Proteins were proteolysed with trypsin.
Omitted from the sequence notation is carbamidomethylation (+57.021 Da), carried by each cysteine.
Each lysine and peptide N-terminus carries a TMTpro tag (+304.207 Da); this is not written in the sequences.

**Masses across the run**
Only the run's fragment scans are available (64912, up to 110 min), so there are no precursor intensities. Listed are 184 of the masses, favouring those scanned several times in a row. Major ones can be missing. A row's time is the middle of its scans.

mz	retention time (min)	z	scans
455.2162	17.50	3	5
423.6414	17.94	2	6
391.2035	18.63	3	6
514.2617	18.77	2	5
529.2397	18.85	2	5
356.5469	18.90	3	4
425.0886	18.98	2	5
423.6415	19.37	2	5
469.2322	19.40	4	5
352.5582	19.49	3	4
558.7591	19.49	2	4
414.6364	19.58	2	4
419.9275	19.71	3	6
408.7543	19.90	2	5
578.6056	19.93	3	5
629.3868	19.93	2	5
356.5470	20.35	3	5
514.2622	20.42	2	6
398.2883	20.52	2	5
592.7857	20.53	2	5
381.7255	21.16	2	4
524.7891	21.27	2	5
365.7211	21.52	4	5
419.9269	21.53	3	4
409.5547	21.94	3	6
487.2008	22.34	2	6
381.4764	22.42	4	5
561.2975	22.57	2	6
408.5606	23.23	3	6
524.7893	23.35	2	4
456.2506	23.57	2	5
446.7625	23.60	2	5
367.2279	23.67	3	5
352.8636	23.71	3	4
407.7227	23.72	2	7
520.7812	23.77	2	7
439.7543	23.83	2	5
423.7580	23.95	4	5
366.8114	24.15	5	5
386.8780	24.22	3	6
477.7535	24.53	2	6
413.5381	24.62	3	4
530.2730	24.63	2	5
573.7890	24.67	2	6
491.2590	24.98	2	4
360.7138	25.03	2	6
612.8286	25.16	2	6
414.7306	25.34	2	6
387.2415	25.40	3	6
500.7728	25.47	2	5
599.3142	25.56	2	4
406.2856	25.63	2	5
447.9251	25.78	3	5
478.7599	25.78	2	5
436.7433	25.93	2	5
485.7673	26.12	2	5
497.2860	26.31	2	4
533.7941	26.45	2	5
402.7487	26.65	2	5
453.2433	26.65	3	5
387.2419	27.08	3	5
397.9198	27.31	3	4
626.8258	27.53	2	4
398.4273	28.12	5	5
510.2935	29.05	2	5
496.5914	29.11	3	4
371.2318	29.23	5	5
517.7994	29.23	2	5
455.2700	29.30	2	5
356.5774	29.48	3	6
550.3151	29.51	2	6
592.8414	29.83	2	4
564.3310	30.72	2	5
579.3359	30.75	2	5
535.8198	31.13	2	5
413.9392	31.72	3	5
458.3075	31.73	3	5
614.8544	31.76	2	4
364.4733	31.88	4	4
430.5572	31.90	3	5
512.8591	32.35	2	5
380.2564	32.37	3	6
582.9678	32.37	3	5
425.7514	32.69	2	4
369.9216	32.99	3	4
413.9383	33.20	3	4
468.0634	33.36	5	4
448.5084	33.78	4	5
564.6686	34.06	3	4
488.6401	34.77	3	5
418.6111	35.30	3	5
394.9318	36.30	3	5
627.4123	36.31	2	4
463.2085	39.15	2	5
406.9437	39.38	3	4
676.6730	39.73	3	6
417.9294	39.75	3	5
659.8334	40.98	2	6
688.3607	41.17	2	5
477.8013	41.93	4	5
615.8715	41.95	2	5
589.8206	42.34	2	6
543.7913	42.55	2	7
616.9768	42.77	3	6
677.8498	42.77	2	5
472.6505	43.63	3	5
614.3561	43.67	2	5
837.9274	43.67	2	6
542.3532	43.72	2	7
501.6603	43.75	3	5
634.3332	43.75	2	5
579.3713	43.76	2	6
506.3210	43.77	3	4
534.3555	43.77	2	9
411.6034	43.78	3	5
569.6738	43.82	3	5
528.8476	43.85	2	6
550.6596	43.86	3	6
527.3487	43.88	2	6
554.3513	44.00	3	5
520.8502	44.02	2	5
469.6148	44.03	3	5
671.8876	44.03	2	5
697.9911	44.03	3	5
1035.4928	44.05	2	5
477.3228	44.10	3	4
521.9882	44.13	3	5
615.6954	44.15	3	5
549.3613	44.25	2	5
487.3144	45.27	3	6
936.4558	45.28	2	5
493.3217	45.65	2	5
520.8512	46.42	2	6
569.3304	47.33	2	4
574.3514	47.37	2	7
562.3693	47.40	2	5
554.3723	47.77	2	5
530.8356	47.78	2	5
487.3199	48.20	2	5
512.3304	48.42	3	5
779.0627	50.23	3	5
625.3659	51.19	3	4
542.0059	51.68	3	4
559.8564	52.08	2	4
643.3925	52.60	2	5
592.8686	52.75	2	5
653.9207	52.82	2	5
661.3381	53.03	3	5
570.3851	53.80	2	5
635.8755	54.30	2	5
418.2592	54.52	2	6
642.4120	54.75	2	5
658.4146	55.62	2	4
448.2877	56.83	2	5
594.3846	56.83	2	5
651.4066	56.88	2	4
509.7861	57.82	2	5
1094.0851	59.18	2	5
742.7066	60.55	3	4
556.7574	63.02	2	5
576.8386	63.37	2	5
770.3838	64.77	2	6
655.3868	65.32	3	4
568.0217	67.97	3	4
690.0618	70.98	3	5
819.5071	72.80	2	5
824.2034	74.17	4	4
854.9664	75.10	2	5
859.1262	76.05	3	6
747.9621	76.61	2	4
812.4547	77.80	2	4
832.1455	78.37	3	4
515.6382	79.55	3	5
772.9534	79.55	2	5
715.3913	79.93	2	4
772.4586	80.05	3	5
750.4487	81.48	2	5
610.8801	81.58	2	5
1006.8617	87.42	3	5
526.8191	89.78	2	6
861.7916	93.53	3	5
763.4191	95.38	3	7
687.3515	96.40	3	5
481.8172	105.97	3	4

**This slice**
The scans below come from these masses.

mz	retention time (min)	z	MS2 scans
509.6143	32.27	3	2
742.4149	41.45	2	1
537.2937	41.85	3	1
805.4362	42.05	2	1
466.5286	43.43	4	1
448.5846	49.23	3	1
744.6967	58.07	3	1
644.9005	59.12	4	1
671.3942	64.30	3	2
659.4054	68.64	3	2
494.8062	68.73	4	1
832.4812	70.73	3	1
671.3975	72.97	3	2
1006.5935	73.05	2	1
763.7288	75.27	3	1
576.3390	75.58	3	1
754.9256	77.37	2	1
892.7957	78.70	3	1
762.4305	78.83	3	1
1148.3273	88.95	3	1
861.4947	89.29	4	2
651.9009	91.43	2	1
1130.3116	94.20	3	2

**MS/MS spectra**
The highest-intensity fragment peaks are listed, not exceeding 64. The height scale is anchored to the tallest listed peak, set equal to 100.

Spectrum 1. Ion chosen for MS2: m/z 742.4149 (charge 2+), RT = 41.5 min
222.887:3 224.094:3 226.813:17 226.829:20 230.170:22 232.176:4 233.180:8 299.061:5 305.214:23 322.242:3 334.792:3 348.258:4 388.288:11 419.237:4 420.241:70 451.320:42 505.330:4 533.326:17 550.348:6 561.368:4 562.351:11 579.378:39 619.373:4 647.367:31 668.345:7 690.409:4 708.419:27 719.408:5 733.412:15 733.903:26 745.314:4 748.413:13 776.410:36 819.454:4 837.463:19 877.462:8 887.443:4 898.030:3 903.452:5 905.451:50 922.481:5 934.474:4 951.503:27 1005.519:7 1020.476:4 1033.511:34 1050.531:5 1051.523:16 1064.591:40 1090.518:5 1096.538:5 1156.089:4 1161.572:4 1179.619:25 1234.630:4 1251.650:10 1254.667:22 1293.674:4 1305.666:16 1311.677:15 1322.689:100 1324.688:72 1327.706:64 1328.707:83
Peak labels: cleaved tag 305.214, y4++ 419.237, b1+ 420.241, y1+ 451.320, a2+ 505.330, b2+ 533.326, y2-H2O+ 561.368, y2-NH3+ 562.351, y2+ 579.378, a3+ 619.373, b3+ 647.367, y3-H2O+ 690.409, y3+ 708.419, p-H2O++ 733.412, p-NH3++ 733.903, a4+ 748.413, b4+ 776.410, y4-H2O+ 819.454, y4+ 837.463, a5+ 877.462, b5-H2O+ 887.443, b5+ 905.451, y5-NH3+ 934.474, y5+ 951.503, a6+ 1005.519, b6+ 1033.511, y6+ 1064.591
Best match: DLNEEQK
Confidence in the match: 99%

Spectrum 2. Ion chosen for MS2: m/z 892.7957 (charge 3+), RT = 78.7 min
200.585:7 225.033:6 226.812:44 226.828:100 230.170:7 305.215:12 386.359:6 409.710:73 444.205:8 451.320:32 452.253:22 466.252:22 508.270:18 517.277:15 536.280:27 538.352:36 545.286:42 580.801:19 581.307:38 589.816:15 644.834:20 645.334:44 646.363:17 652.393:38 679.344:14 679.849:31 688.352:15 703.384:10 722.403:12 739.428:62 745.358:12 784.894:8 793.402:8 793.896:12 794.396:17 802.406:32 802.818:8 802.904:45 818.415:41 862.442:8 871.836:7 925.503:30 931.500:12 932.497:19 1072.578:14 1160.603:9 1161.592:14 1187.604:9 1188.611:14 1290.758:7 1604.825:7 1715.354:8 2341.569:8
Peak labels: cleaved tag 305.215, b5++ 409.710, y1+ 451.320, b6++ 466.252, b8-H2O++ 536.280, y2+ 538.352, b8++ 545.286, b9++ 580.801, b9++ M+1 581.307, b10++ 644.834, b10++ M+1 645.334, b3+ 646.363, y3+ 652.393, b11-H2O++ 679.344, b11-H2O++ M+1 679.849, b11++ 688.352, b4+ 703.384, y4-NH3+ 722.403, y4+ 739.428, b13-H2O++ 793.402, b13++ 802.406, b13++ M+1 802.904, b5+ 818.415, y5+ 925.503, b6+ 931.500, b6+ M+1 932.497, y6+ 1072.578, b9+ 1160.603, y7+ 1187.604, y7+ M+1 1188.611
Best match: FGHGDITGAQSLDFWSNSK picked at isotope +1
Confidence in the match: 99%

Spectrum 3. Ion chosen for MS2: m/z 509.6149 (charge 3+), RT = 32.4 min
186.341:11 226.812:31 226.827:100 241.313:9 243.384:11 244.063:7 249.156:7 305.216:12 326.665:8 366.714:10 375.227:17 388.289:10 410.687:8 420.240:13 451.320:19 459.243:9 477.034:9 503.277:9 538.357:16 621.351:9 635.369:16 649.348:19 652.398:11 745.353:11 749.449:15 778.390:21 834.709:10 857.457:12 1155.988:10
Peak labels: cleaved tag 305.216, y4-NH3++ 366.714, y4++ 375.227, b1+ 420.240, y1+ 451.320, b2-H2O+ 503.277, y2+ 538.357, a3+ 621.351, y3-NH3+ 635.369, b3+ 649.348, y3+ 652.398, y4+ 749.449, b4+ 778.390
Best match: DTQEPNSK
Confidence in the match: 99%

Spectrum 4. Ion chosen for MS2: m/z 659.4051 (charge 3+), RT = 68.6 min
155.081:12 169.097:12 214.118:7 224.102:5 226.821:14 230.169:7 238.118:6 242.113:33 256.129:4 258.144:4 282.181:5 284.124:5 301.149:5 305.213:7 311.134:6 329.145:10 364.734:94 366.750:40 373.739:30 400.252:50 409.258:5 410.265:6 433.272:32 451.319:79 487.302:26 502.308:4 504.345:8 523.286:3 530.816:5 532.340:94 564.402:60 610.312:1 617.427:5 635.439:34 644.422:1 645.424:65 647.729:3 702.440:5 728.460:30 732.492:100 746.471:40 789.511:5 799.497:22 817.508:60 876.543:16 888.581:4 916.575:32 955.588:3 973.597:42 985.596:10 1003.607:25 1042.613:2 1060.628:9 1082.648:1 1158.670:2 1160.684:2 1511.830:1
Peak labels: internal PG 155.081, internal PA 169.097, internal SPG-H2O 224.102, internal SPA-H2O 238.118, internal SPG 242.113, internal SPA 256.129, internal AVS 258.144, internal PAL 282.181, cleaved tag 305.213, internal SPGS 329.145, y4++ 366.750, y5++ 410.265, b2+ 433.272, y1+ 451.319, y7++ 487.302, a3+ 504.345, internal PGSPAL 523.286, y8++ 530.816, b3+ 532.340, y2+ 564.402, y3-H2O+ 617.427, y3+ 635.439, b4+ 645.424, b5-H2O+ 728.460, y4+ 732.492, b5+ 746.471, a6+ 789.511, b6-H2O+ 799.497, b6+ 817.508, y6+ 876.543, a7+ 888.581, b7+ 916.575, y7-H2O+ 955.588, y7+ 973.597, b8-H2O+ 985.596, b8+ 1003.607, y8-H2O+ 1042.613, y8+ 1060.628, b9-H2O+ 1082.648
Best match: GAVITAVSPGSPALK
Confidence in the match: 99%

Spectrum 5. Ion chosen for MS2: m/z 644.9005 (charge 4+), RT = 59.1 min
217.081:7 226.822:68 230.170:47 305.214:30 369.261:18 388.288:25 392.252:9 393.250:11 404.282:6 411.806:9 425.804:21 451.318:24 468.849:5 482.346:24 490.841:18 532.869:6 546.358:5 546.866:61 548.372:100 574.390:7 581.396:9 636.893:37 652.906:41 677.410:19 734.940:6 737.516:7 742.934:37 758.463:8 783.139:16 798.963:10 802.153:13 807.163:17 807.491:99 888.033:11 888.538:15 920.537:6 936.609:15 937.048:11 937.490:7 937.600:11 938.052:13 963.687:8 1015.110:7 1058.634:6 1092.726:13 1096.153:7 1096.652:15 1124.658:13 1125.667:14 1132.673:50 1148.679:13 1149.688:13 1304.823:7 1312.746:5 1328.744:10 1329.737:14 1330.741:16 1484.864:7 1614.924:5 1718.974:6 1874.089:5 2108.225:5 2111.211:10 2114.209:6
Peak labels: cleaved tag 305.214, b1++ 369.261, b2++ 425.804, y1+ 451.318, b3++ 482.346, y3++ 490.841, y4-H2O++ 546.358, b4++ 546.866, y2+ 548.372, y5++ 636.893, b6++ 652.906, b1+ 737.516, y7++ 742.934, b8++ 798.963, y10++ 920.537, internal PDYEK 937.490, b3+ 963.687, b9++ 1015.110, b4+ 1092.726, y7+ 1484.864
Best match: KLIEPDYEKPK
Confidence in the match: 99%

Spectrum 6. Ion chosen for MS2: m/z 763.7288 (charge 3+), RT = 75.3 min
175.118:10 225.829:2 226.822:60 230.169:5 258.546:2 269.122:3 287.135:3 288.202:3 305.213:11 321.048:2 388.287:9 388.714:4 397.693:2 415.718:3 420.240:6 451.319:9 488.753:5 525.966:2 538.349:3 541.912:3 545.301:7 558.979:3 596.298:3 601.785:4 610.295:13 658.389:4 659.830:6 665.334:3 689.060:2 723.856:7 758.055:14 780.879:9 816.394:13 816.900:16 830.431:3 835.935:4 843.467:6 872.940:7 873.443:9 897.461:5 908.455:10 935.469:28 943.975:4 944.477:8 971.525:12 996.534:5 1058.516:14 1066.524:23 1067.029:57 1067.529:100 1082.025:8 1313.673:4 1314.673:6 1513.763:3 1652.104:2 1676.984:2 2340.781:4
Peak labels: y1+ 175.118, y2-NH3+ 287.135, cleaved tag 305.213, b4++ 388.714, b5-NH3++ 415.718, b1+ 420.240, b6++ 488.753, y5+ 545.301, b8-NH3++ 601.785, b8++ 610.295, y6+ 658.389, b9++ 659.830, b10++ 723.856, p-NH3+++ 758.055, b11++ 780.879, b12++ 816.394, b12++ M+1 816.900, b5-NH3+ 830.431, y8+ 843.467, b13++ 872.940, b13++ M+1 873.443, b14++ 908.455, y17++ 935.469, b15++ 943.975, b15++ M+1 944.477, y9+ 971.525, y12+ 1313.673, y12+ M+1 1314.673, y14+ 1513.763
Best match: DAERAENEVQNALAAVER
Confidence in the match: 99%

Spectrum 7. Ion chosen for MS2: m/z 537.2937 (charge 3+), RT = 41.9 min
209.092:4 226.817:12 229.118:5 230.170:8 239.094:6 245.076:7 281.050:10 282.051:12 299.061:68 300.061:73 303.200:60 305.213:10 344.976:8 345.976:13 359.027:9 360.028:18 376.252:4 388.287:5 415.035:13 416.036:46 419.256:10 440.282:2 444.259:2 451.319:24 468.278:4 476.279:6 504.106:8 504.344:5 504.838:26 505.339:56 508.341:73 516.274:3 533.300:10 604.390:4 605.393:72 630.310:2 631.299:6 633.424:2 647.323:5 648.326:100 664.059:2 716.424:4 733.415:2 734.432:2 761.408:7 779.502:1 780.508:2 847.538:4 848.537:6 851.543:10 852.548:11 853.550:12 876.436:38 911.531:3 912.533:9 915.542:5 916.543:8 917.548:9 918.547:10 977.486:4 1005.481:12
Peak labels: internal DI 229.118, internal DE 245.076, y3++ 303.200, cleaved tag 305.213, b1+ 419.256, y1+ 451.319, b2+ 476.279, y2+ 508.341, b3-NH3+ 516.274, b3+ 533.300, y3+ 605.393, b4-H2O+ 630.310, b4-NH3+ 631.299, b4+ 648.326, y4-H2O+ 716.424, a5+ 733.415, y4+ 734.432, b5+ 761.408, b6+ 876.436, a7+ 977.486, b7+ 1005.481
Best match: NGGDIDEPGK
Confidence in the match: 99%

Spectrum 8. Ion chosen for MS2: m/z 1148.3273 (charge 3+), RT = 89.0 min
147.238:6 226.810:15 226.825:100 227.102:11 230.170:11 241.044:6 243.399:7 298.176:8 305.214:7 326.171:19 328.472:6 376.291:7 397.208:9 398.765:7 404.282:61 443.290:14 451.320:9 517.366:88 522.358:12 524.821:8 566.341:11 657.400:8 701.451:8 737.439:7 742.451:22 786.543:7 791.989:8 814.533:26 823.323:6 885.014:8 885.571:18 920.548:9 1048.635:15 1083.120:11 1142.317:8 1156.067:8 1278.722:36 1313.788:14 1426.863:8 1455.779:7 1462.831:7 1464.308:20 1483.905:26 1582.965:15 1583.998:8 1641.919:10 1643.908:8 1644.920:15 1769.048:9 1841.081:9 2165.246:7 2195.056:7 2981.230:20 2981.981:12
Peak labels: internal EP 227.102, internal IPS 298.176, cleaved tag 305.214, internal PEV 326.171, a1+ 376.291, internal PEVA 397.208, b1+ 404.282, y1+ 451.320, b2+ 517.366, y2+ 522.358, y6++ 657.400, b4+ 701.451, y8++ 742.451, a5+ 786.543, y9++ 791.989, b5+ 814.533, b6+ 885.571, y11++ 920.548, b7+ 1048.635, y14++ 1083.120, p-H2O+++ 1142.317, b9+ 1278.722, y6+ 1313.788, y7+ 1426.863, y8+ 1483.905, y9+ 1582.965, y10+ 1769.048, y14+ 2165.246
Best match: VIPSIAYTEPEVAWVGLTEKEAK
Confidence in the match: 99%

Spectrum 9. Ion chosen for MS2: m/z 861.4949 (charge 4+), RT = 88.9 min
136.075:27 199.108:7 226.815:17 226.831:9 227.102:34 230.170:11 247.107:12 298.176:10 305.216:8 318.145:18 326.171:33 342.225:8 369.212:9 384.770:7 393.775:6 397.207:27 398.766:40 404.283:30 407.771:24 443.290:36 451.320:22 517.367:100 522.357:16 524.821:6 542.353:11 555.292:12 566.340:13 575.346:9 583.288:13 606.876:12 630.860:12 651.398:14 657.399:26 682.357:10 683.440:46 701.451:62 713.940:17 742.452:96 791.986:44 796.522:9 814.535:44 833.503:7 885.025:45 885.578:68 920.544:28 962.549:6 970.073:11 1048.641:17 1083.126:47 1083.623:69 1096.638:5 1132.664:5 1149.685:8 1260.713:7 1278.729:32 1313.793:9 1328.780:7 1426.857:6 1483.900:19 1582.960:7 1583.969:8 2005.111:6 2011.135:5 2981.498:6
The same neutral mass as scan 8, at another charge and at about the same time. Recurring here: that scan's y6+, y6++, y8+, y8++, y9+, y9++, y11++ and y14++.
Peak labels: immonium Y 136.075, internal EP-CO 199.108, internal EP 227.102, internal IPS 298.176, cleaved tag 305.216, internal PEV 326.171, internal PSIA 369.212, internal PEVA 397.207, b1+ 404.283, y1+ 451.320, b2+ 517.367, y2+ 522.357, y4++ 542.353, internal PEVAW 583.288, y5++ 606.876, y3+ 651.398, y6++ 657.399, internal PEVAWV 682.357, b4-H2O+ 683.440, b4+ 701.451, y7++ 713.940, y8++ 742.452, y9++ 791.986, b5-H2O+ 796.522, b5+ 814.535, y10++ 885.025, b6+ 885.578, y11++ 920.544, y12++ 970.073, b7+ 1048.641, y14++ 1083.126, y14++ M+1 1083.623, b8+ 1149.685, b9-H2O+ 1260.713, b9+ 1278.729, y6+ 1313.793, y8+ 1483.900, y9+ 1582.960, y9+ M+1 1583.969
Best match: VIPSIAYTEPEVAWVGLTEKEAK
Confidence in the match: 99%

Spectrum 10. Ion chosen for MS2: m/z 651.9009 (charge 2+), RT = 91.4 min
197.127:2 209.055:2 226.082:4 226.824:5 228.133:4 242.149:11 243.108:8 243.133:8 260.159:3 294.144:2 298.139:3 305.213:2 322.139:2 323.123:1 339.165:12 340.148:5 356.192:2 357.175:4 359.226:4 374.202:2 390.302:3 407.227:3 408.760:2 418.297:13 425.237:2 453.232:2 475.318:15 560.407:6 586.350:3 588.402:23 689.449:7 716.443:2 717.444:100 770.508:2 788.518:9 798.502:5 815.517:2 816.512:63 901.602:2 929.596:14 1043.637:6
Peak labels: internal LN 228.133, y2-H2O+ 242.149, internal NQ 243.108, y2-NH3+ 243.133, y2+ 260.159, cleaved tag 305.213, y3-H2O+ 356.192, y3-NH3+ 357.175, y3+ 374.202, a1+ 390.302, b1+ 418.297, b2+ 475.318, a3+ 560.407, y5+ 586.350, b3+ 588.402, a4+ 689.449, b4+ 717.444, a5+ 788.518, b5-H2O+ 798.502, b5+ 816.512, a6+ 901.602, b6+ 929.596, b7+ 1043.637
Best match: LGLEVLNQL
Confidence in the match: 99%

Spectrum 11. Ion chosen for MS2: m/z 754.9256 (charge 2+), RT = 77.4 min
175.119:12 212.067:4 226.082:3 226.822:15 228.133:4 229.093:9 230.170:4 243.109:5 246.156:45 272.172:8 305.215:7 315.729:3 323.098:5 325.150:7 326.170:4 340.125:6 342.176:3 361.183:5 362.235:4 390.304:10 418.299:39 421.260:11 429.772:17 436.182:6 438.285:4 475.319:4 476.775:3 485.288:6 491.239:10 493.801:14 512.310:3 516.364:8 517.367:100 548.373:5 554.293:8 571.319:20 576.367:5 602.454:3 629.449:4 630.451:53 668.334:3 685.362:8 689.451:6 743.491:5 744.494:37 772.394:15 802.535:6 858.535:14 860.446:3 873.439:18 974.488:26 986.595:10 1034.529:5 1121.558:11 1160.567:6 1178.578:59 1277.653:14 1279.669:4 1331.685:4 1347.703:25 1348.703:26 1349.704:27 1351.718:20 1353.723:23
Peak labels: y1+ 175.119, cleaved tag 305.215, b1+ 362.235, b2+ 475.319, y4+ 491.239, a3+ 548.373, b3+ 576.367, b4+ 689.451, b5+ 802.535, y9+ 1034.529
Best match: GITLISEAMNR
Confidence in the match: 90%

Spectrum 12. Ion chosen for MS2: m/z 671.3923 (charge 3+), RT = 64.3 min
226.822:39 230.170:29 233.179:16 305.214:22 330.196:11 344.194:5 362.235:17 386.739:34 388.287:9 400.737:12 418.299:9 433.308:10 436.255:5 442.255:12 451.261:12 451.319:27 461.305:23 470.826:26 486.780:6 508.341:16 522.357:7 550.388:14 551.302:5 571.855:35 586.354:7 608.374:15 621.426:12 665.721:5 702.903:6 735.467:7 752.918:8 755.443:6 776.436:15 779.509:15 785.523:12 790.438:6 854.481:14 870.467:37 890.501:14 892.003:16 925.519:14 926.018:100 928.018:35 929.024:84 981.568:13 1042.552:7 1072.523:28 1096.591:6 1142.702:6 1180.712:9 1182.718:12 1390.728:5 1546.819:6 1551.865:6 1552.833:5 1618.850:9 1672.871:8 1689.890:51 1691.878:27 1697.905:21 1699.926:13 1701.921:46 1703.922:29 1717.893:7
Peak labels: cleaved tag 305.214, b1+ 362.235, a2+ 433.308, y1+ 451.319, b2+ 461.305, y3++ 470.826, y2+ 508.341, y5++ 571.855, b3+ 608.374, p-NH3+++ 665.721, y7++ 702.903, b8++ 752.918, b4+ 755.443, y8++ 776.436, b5+ 870.467, b7+ 1072.523, y5+ 1142.702, y8+ 1551.865
Best match: GVFFDSDKGK
Confidence in the match: 99%

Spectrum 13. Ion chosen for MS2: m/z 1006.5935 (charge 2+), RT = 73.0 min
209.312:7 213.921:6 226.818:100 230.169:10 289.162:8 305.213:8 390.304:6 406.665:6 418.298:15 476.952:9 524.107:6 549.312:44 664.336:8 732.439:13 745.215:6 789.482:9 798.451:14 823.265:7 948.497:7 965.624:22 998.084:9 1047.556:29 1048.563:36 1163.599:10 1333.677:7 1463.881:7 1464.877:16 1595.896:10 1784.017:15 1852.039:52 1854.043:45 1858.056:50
Peak labels: y3+ 289.162, cleaved tag 305.213, a1+ 390.304, b1+ 418.298, y5+ 549.312, y6+ 664.336, b8++ 732.439, y9+ 948.497, b3+ 965.624, p-NH3++ 998.084, y10+ 1047.556, y10+ M+1 1048.563, b8+ 1463.881
Best match: IKDVGQVDIFGGR
Confidence in the match: 65%
Alternative assignments: LKDVGQVDIFGGR [35%]
The I/L forms fit the peaks equally well.

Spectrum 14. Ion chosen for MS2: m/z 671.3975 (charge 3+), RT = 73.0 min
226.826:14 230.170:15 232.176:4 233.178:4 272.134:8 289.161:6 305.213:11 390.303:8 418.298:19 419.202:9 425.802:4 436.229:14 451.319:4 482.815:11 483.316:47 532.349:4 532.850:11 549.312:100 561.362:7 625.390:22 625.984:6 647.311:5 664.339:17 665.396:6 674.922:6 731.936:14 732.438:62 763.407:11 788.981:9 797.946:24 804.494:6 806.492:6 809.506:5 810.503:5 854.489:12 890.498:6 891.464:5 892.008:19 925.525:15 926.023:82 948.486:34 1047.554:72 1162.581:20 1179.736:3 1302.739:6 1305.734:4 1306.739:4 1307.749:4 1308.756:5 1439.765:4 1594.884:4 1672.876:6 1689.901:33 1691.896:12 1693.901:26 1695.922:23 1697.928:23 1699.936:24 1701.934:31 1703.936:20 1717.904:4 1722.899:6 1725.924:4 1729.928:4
Peak labels: y3-NH3+ 272.134, y3+ 289.161, cleaved tag 305.213, a1+ 390.303, b1+ 418.298, y4-NH3+ 419.202, b2++ 425.802, y4+ 436.229, b3++ 483.316, b4++ 532.850, y5+ 549.312, b5++ 561.362, b6++ 625.390, y6-NH3+ 647.311, y6+ 664.339, p-H2O+++ 665.396, b7++ 674.922, b8++ 732.438, y7+ 763.407, b9++ 788.981, y12++ 797.946, y8+ 891.464, y9+ 948.486, y10+ 1047.554, y11+ 1162.581, y12+ 1594.884
Best match: IKDVGQVDIFGGR
Confidence in the match: 65%
Alternative assignments: LKDVGQVDIFGGR [35%]
The I/L forms fit the peaks equally well.

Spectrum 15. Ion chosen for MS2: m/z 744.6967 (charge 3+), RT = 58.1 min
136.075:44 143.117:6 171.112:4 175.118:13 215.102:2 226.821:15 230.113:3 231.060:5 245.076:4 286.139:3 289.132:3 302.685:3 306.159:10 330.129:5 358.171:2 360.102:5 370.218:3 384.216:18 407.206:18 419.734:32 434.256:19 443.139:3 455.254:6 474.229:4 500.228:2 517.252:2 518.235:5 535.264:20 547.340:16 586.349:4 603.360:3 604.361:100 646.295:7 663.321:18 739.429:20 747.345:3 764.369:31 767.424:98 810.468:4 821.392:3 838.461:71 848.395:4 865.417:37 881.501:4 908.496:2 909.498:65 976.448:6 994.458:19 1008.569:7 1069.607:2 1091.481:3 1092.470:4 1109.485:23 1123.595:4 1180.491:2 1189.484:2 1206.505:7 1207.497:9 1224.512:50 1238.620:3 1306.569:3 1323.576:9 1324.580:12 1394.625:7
Peak labels: immonium Y 136.075, internal LG-CO 143.117, internal LG 171.112, y1+ 175.118, internal VD 215.102, internal TQ 230.113, internal DD 231.060, internal DE 245.076, internal AVD 286.139, y2-NH3+ 289.132, y2+ 306.159, internal VDD 330.129, internal TQQ 358.171, internal DDE 360.102, y3+ 407.206, b1+ 434.256, y4-H2O+ 517.252, y4-NH3+ 518.235, y4+ 535.264, b2+ 547.340, b3-H2O+ 586.349, b3+ 604.361, y5-NH3+ 646.295, y5+ 663.321, a4+ 739.429, y6-NH3+ 747.345, y6+ 764.369, b4+ 767.424, a5+ 810.468, b5+ 838.461, y7-NH3+ 848.395, y7+ 865.417, a6+ 881.501, b6+ 909.498, y8-H2O+ 976.448, y8+ 994.458, b7+ 1008.569, y9-H2O+ 1091.481, y9+ 1109.485, b8+ 1123.595, y10-H2O+ 1206.505, y10-NH3+ 1207.497, y10+ 1224.512, b9+ 1238.620, y11+ 1323.576, y11+ M+1 1324.580, y12+ 1394.625
Best match: ELGYAAVDDETTQQTMR
Confidence in the match: 99%

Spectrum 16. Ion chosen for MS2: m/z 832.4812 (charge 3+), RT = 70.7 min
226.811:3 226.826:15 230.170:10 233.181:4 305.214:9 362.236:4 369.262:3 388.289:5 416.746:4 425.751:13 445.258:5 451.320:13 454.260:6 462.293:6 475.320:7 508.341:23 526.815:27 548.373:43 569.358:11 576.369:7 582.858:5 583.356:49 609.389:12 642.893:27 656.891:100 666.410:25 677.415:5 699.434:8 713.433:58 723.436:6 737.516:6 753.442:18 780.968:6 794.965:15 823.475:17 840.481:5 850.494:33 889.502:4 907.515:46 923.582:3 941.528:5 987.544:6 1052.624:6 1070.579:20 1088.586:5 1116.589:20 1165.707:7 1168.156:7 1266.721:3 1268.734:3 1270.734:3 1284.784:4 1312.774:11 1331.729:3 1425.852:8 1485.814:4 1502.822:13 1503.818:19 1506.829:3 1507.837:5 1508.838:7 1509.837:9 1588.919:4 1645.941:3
Peak labels: cleaved tag 305.214, b1++ 369.262, y6-H2O++ 416.746, y6++ 425.751, y7-H2O++ 445.258, y1+ 451.320, y7++ 454.260, b3++ 462.293, y2+ 508.341, b4++ 526.815, b5++ 583.356, y3+ 609.389, b6++ 656.891, y4+ 666.410, b7++ 713.433, b1+ 737.516, y5+ 753.442, b8++ 794.965, b9++ 823.475, y6+ 850.494, y7-H2O+ 889.502, y7+ 907.515, b3+ 923.582, b4+ 1052.624, y8+ 1070.579, b5+ 1165.707, a6+ 1284.784, b6+ 1312.774, b7+ 1425.852, b8+ 1588.919, b9+ 1645.941
Best match: KGEELFLYGPSGTGK
Confidence in the match: 99%
Probable co-eluting peptide: GLTFTYEPK, 2+, precursor 832.48. Ions: b2+ 475.320, y2+ 548.373, b3+ 576.369, y3+ 677.415, b4+ 723.436, y4+ 840.481, y5+ 941.528, b6+ 987.544, b7+ 1116.589

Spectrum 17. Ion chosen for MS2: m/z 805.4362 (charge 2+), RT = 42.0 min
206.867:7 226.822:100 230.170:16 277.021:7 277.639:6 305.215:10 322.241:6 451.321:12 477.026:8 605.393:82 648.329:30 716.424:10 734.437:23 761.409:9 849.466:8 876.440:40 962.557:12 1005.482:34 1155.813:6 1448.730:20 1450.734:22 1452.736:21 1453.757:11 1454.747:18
The same neutral mass as scan 7, in a different charge state and at about the same time. The peaks in common include scan 7's b4+, b5+, b6+, b7+, y1+, y3+ and y4+.
Peak labels: cleaved tag 305.215, y1+ 451.321, y3+ 605.393, b4+ 648.329, y4-H2O+ 716.424, y4+ 734.437, b5+ 761.409, y5+ 849.466, b6+ 876.440, y6+ 962.557, b7+ 1005.482
Best match: NGGDIDEPGK
Confidence in the match: 99%

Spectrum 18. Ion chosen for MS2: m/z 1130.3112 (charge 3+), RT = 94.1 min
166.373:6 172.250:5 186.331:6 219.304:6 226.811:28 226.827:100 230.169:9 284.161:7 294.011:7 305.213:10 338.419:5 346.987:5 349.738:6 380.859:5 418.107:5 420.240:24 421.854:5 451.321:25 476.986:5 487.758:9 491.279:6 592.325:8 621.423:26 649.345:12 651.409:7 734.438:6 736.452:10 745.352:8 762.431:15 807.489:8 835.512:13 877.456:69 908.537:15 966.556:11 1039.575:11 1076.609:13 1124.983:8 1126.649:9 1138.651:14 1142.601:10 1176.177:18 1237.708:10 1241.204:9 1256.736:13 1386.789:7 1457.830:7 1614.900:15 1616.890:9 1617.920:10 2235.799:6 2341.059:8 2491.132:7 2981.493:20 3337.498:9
Peak labels: internal PVS 284.161, cleaved tag 305.213, b1+ 420.240, y1+ 451.321, b2+ 491.279, b3+ 592.325, y3+ 621.423, b4+ 649.345, a5+ 734.438, y4+ 736.452, b5+ 762.431, y5+ 807.489, y10++ 835.512, b6+ 877.456, y6+ 908.537, y12++ 966.556, y7+ 1039.575, b15++ 1076.609, y8+ 1138.651, b9-H2O+ 1142.601, y9+ 1237.708, b18++ 1241.204, y18++ 1256.736, b11+ 1386.789, b12+ 1457.830
Best match: DATGIDPVSLIAFDKVVMTADAVK
Confidence in the match: 99%

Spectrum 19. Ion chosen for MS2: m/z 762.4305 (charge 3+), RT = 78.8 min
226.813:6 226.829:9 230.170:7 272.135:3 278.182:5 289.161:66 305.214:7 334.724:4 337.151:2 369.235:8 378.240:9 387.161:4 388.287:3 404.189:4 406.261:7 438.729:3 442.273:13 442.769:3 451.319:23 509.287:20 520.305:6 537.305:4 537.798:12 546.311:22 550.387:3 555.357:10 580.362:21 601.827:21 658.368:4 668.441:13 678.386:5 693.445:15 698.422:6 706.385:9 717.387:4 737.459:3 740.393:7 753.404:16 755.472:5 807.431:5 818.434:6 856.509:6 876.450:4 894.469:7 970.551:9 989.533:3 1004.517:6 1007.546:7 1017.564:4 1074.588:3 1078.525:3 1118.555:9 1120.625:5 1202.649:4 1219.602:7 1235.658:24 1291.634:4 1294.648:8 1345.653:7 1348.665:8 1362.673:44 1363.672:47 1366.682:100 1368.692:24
Peak labels: b2++ 278.182, cleaved tag 305.214, b3++ 334.724, b4-H2O++ 369.235, b4++ 378.240, b1+ 442.273, b5-H2O++ 442.769, y1+ 451.319, b6++ 509.287, b7++ 537.798, b2+ 555.357, y2+ 580.362, b8++ 601.827, b9++ 658.368, b3+ 668.441, y3+ 693.445, b10-H2O++ 706.385, b4-H2O+ 737.459, b4+ 755.472, y4+ 856.509, y5+ 970.551, b6+ 1017.564, b7+ 1074.588, b8+ 1202.649
Best match: HLLSFDGQINYLEK
Confidence in the match: 99%

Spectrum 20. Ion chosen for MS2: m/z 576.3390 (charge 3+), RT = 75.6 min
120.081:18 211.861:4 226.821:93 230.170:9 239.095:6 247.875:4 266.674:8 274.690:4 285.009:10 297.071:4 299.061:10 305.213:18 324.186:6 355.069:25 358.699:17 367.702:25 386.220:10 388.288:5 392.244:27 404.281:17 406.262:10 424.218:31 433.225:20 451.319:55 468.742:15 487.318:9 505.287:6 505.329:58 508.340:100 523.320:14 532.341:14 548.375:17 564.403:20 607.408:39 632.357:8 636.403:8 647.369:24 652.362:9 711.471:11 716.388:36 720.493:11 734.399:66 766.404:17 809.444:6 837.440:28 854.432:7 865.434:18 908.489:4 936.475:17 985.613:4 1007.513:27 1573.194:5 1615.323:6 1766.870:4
Peak labels: cleaved tag 305.213, b1+ 404.281, y1+ 451.319, y2+ 508.340, b2+ 532.341, y3+ 607.408, b3+ 647.369, b4-H2O+ 716.388, y4+ 720.493, b4+ 734.399, a5+ 837.440, b5+ 865.434, b6+ 936.475, b7+ 1007.513
Best match: VQDSMAALVGK
Confidence in the match: 99%

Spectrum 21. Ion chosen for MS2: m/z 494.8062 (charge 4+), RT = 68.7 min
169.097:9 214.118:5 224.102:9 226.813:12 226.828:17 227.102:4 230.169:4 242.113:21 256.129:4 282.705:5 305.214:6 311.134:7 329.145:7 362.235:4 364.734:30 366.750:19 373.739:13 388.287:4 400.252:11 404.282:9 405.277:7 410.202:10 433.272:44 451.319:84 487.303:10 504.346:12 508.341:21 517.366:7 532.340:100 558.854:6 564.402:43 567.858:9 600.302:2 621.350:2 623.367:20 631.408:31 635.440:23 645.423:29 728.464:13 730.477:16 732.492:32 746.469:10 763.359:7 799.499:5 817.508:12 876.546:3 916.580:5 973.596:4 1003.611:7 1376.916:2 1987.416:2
The same neutral mass as scan 4, in a different charge state and at about the same time. Shared peaks include that scan's y1+, y2+, y3+, y4+, y4++, y6+, y7+ and y7++.
Peak labels: internal PA 169.097, internal SPG-H2O 224.102, internal SPG 242.113, internal SPA 256.129, y2++ 282.705, cleaved tag 305.214, internal SPGS 329.145, b1+ 362.235, y4++ 366.750, a2+ 405.277, internal PGSPA 410.202, b2+ 433.272, y1+ 451.319, y7++ 487.303, a3+ 504.346, b3+ 532.340, y2+ 564.402, y3+ 635.440, b4+ 645.423, b5-H2O+ 728.464, y4+ 732.492, b5+ 746.469, b6-H2O+ 799.499, b6+ 817.508, y6+ 876.546, b7+ 916.580, y7+ 973.596, b8+ 1003.611
Best match: GAVITAVSPGSPALK
Confidence in the match: 99%

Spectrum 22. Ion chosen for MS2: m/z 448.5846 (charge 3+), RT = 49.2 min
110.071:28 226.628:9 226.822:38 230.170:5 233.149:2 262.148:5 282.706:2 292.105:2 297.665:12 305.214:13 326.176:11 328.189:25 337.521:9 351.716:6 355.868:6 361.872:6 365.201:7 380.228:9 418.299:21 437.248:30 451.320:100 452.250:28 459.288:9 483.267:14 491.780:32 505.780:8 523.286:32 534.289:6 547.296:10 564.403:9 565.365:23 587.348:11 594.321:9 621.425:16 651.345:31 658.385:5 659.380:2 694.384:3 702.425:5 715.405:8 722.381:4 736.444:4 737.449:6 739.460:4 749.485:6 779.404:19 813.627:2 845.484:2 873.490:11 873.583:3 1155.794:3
Peak labels: immonium H 110.071, y2+ 233.149, cleaved tag 305.214, b3++ 351.716, b4++ 380.228, b1+ 418.299, b5++ 437.248, b6++ 505.780, b7-H2O++ 547.296, b2+ 565.365, b3+ 702.425, b5+ 873.490
Best match: LFHGNHTIT
Confidence in the match: 99%
Probable co-eluting peptide: M(+15.99)AAGAGIK, 3+, precursor 448.27. Ions: y1+ 451.320, b2+ 523.286, y2+ 564.403, b3+ 594.321, y3+ 621.425, b4+ 651.345, b5+ 722.381, y5+ 749.485, b6+ 779.404

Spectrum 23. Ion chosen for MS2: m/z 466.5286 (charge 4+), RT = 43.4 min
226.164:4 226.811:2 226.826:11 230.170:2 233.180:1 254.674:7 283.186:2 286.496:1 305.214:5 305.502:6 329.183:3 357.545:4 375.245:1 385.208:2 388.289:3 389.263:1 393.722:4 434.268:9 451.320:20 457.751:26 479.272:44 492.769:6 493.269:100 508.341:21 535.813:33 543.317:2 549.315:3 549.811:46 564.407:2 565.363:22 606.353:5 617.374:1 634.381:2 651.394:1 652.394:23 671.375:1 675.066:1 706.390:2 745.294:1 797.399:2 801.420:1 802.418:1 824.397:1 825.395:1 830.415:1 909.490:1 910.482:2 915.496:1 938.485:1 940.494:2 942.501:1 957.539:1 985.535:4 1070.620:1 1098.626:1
Peak labels: y1++ 226.164, y2++ 254.674, y3++ 283.186, b5+++ 286.496, cleaved tag 305.214, b6+++ 305.502, b7+++ 329.183, b4-NH3++ 385.208, b4++ 393.722, y1+ 451.320, b6++ 457.751, b7++ 493.269, y2+ 508.341, b8++ 549.811, y3+ 565.363, b9++ 606.353, y4-H2O+ 634.381, y4+ 652.394, a7+ 957.539, b7+ 985.535
Best match: RMGHAGAIISGGK
Confidence in the match: 99%

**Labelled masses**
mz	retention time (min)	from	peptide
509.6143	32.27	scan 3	DTQEPNSK
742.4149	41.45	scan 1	DLNEEQK
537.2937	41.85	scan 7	NGGDIDEPGK
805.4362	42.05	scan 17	NGGDIDEPGK
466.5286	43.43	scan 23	RMGHAGAIISGGK
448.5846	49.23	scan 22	LFHGNHTIT
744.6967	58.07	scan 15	ELGYAAVDDETTQQTMR
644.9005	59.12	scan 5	KLIEPDYEKPK
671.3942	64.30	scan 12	GVFFDSDKGK
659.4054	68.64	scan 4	GAVITAVSPGSPALK
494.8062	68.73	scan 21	GAVITAVSPGSPALK
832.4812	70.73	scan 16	KGEELFLYGPSGTGK
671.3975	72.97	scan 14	IKDVGQVDIFGGR (I or L uncertain)
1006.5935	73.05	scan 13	IKDVGQVDIFGGR (I or L uncertain)
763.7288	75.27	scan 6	DAERAENEVQNALAAVER
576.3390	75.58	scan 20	VQDSMAALVGK
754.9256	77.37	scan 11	GITLISEAMNR
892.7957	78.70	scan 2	FGHGDITGAQSLDFWSNSK picked at isotope +1
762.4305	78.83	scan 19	HLLSFDGQINYLEK
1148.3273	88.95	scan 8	VIPSIAYTEPEVAWVGLTEKEAK
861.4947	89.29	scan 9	VIPSIAYTEPEVAWVGLTEKEAK
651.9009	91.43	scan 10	LGLEVLNQL
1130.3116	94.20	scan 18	DATGIDPVSLIAFDKVVMTADAVK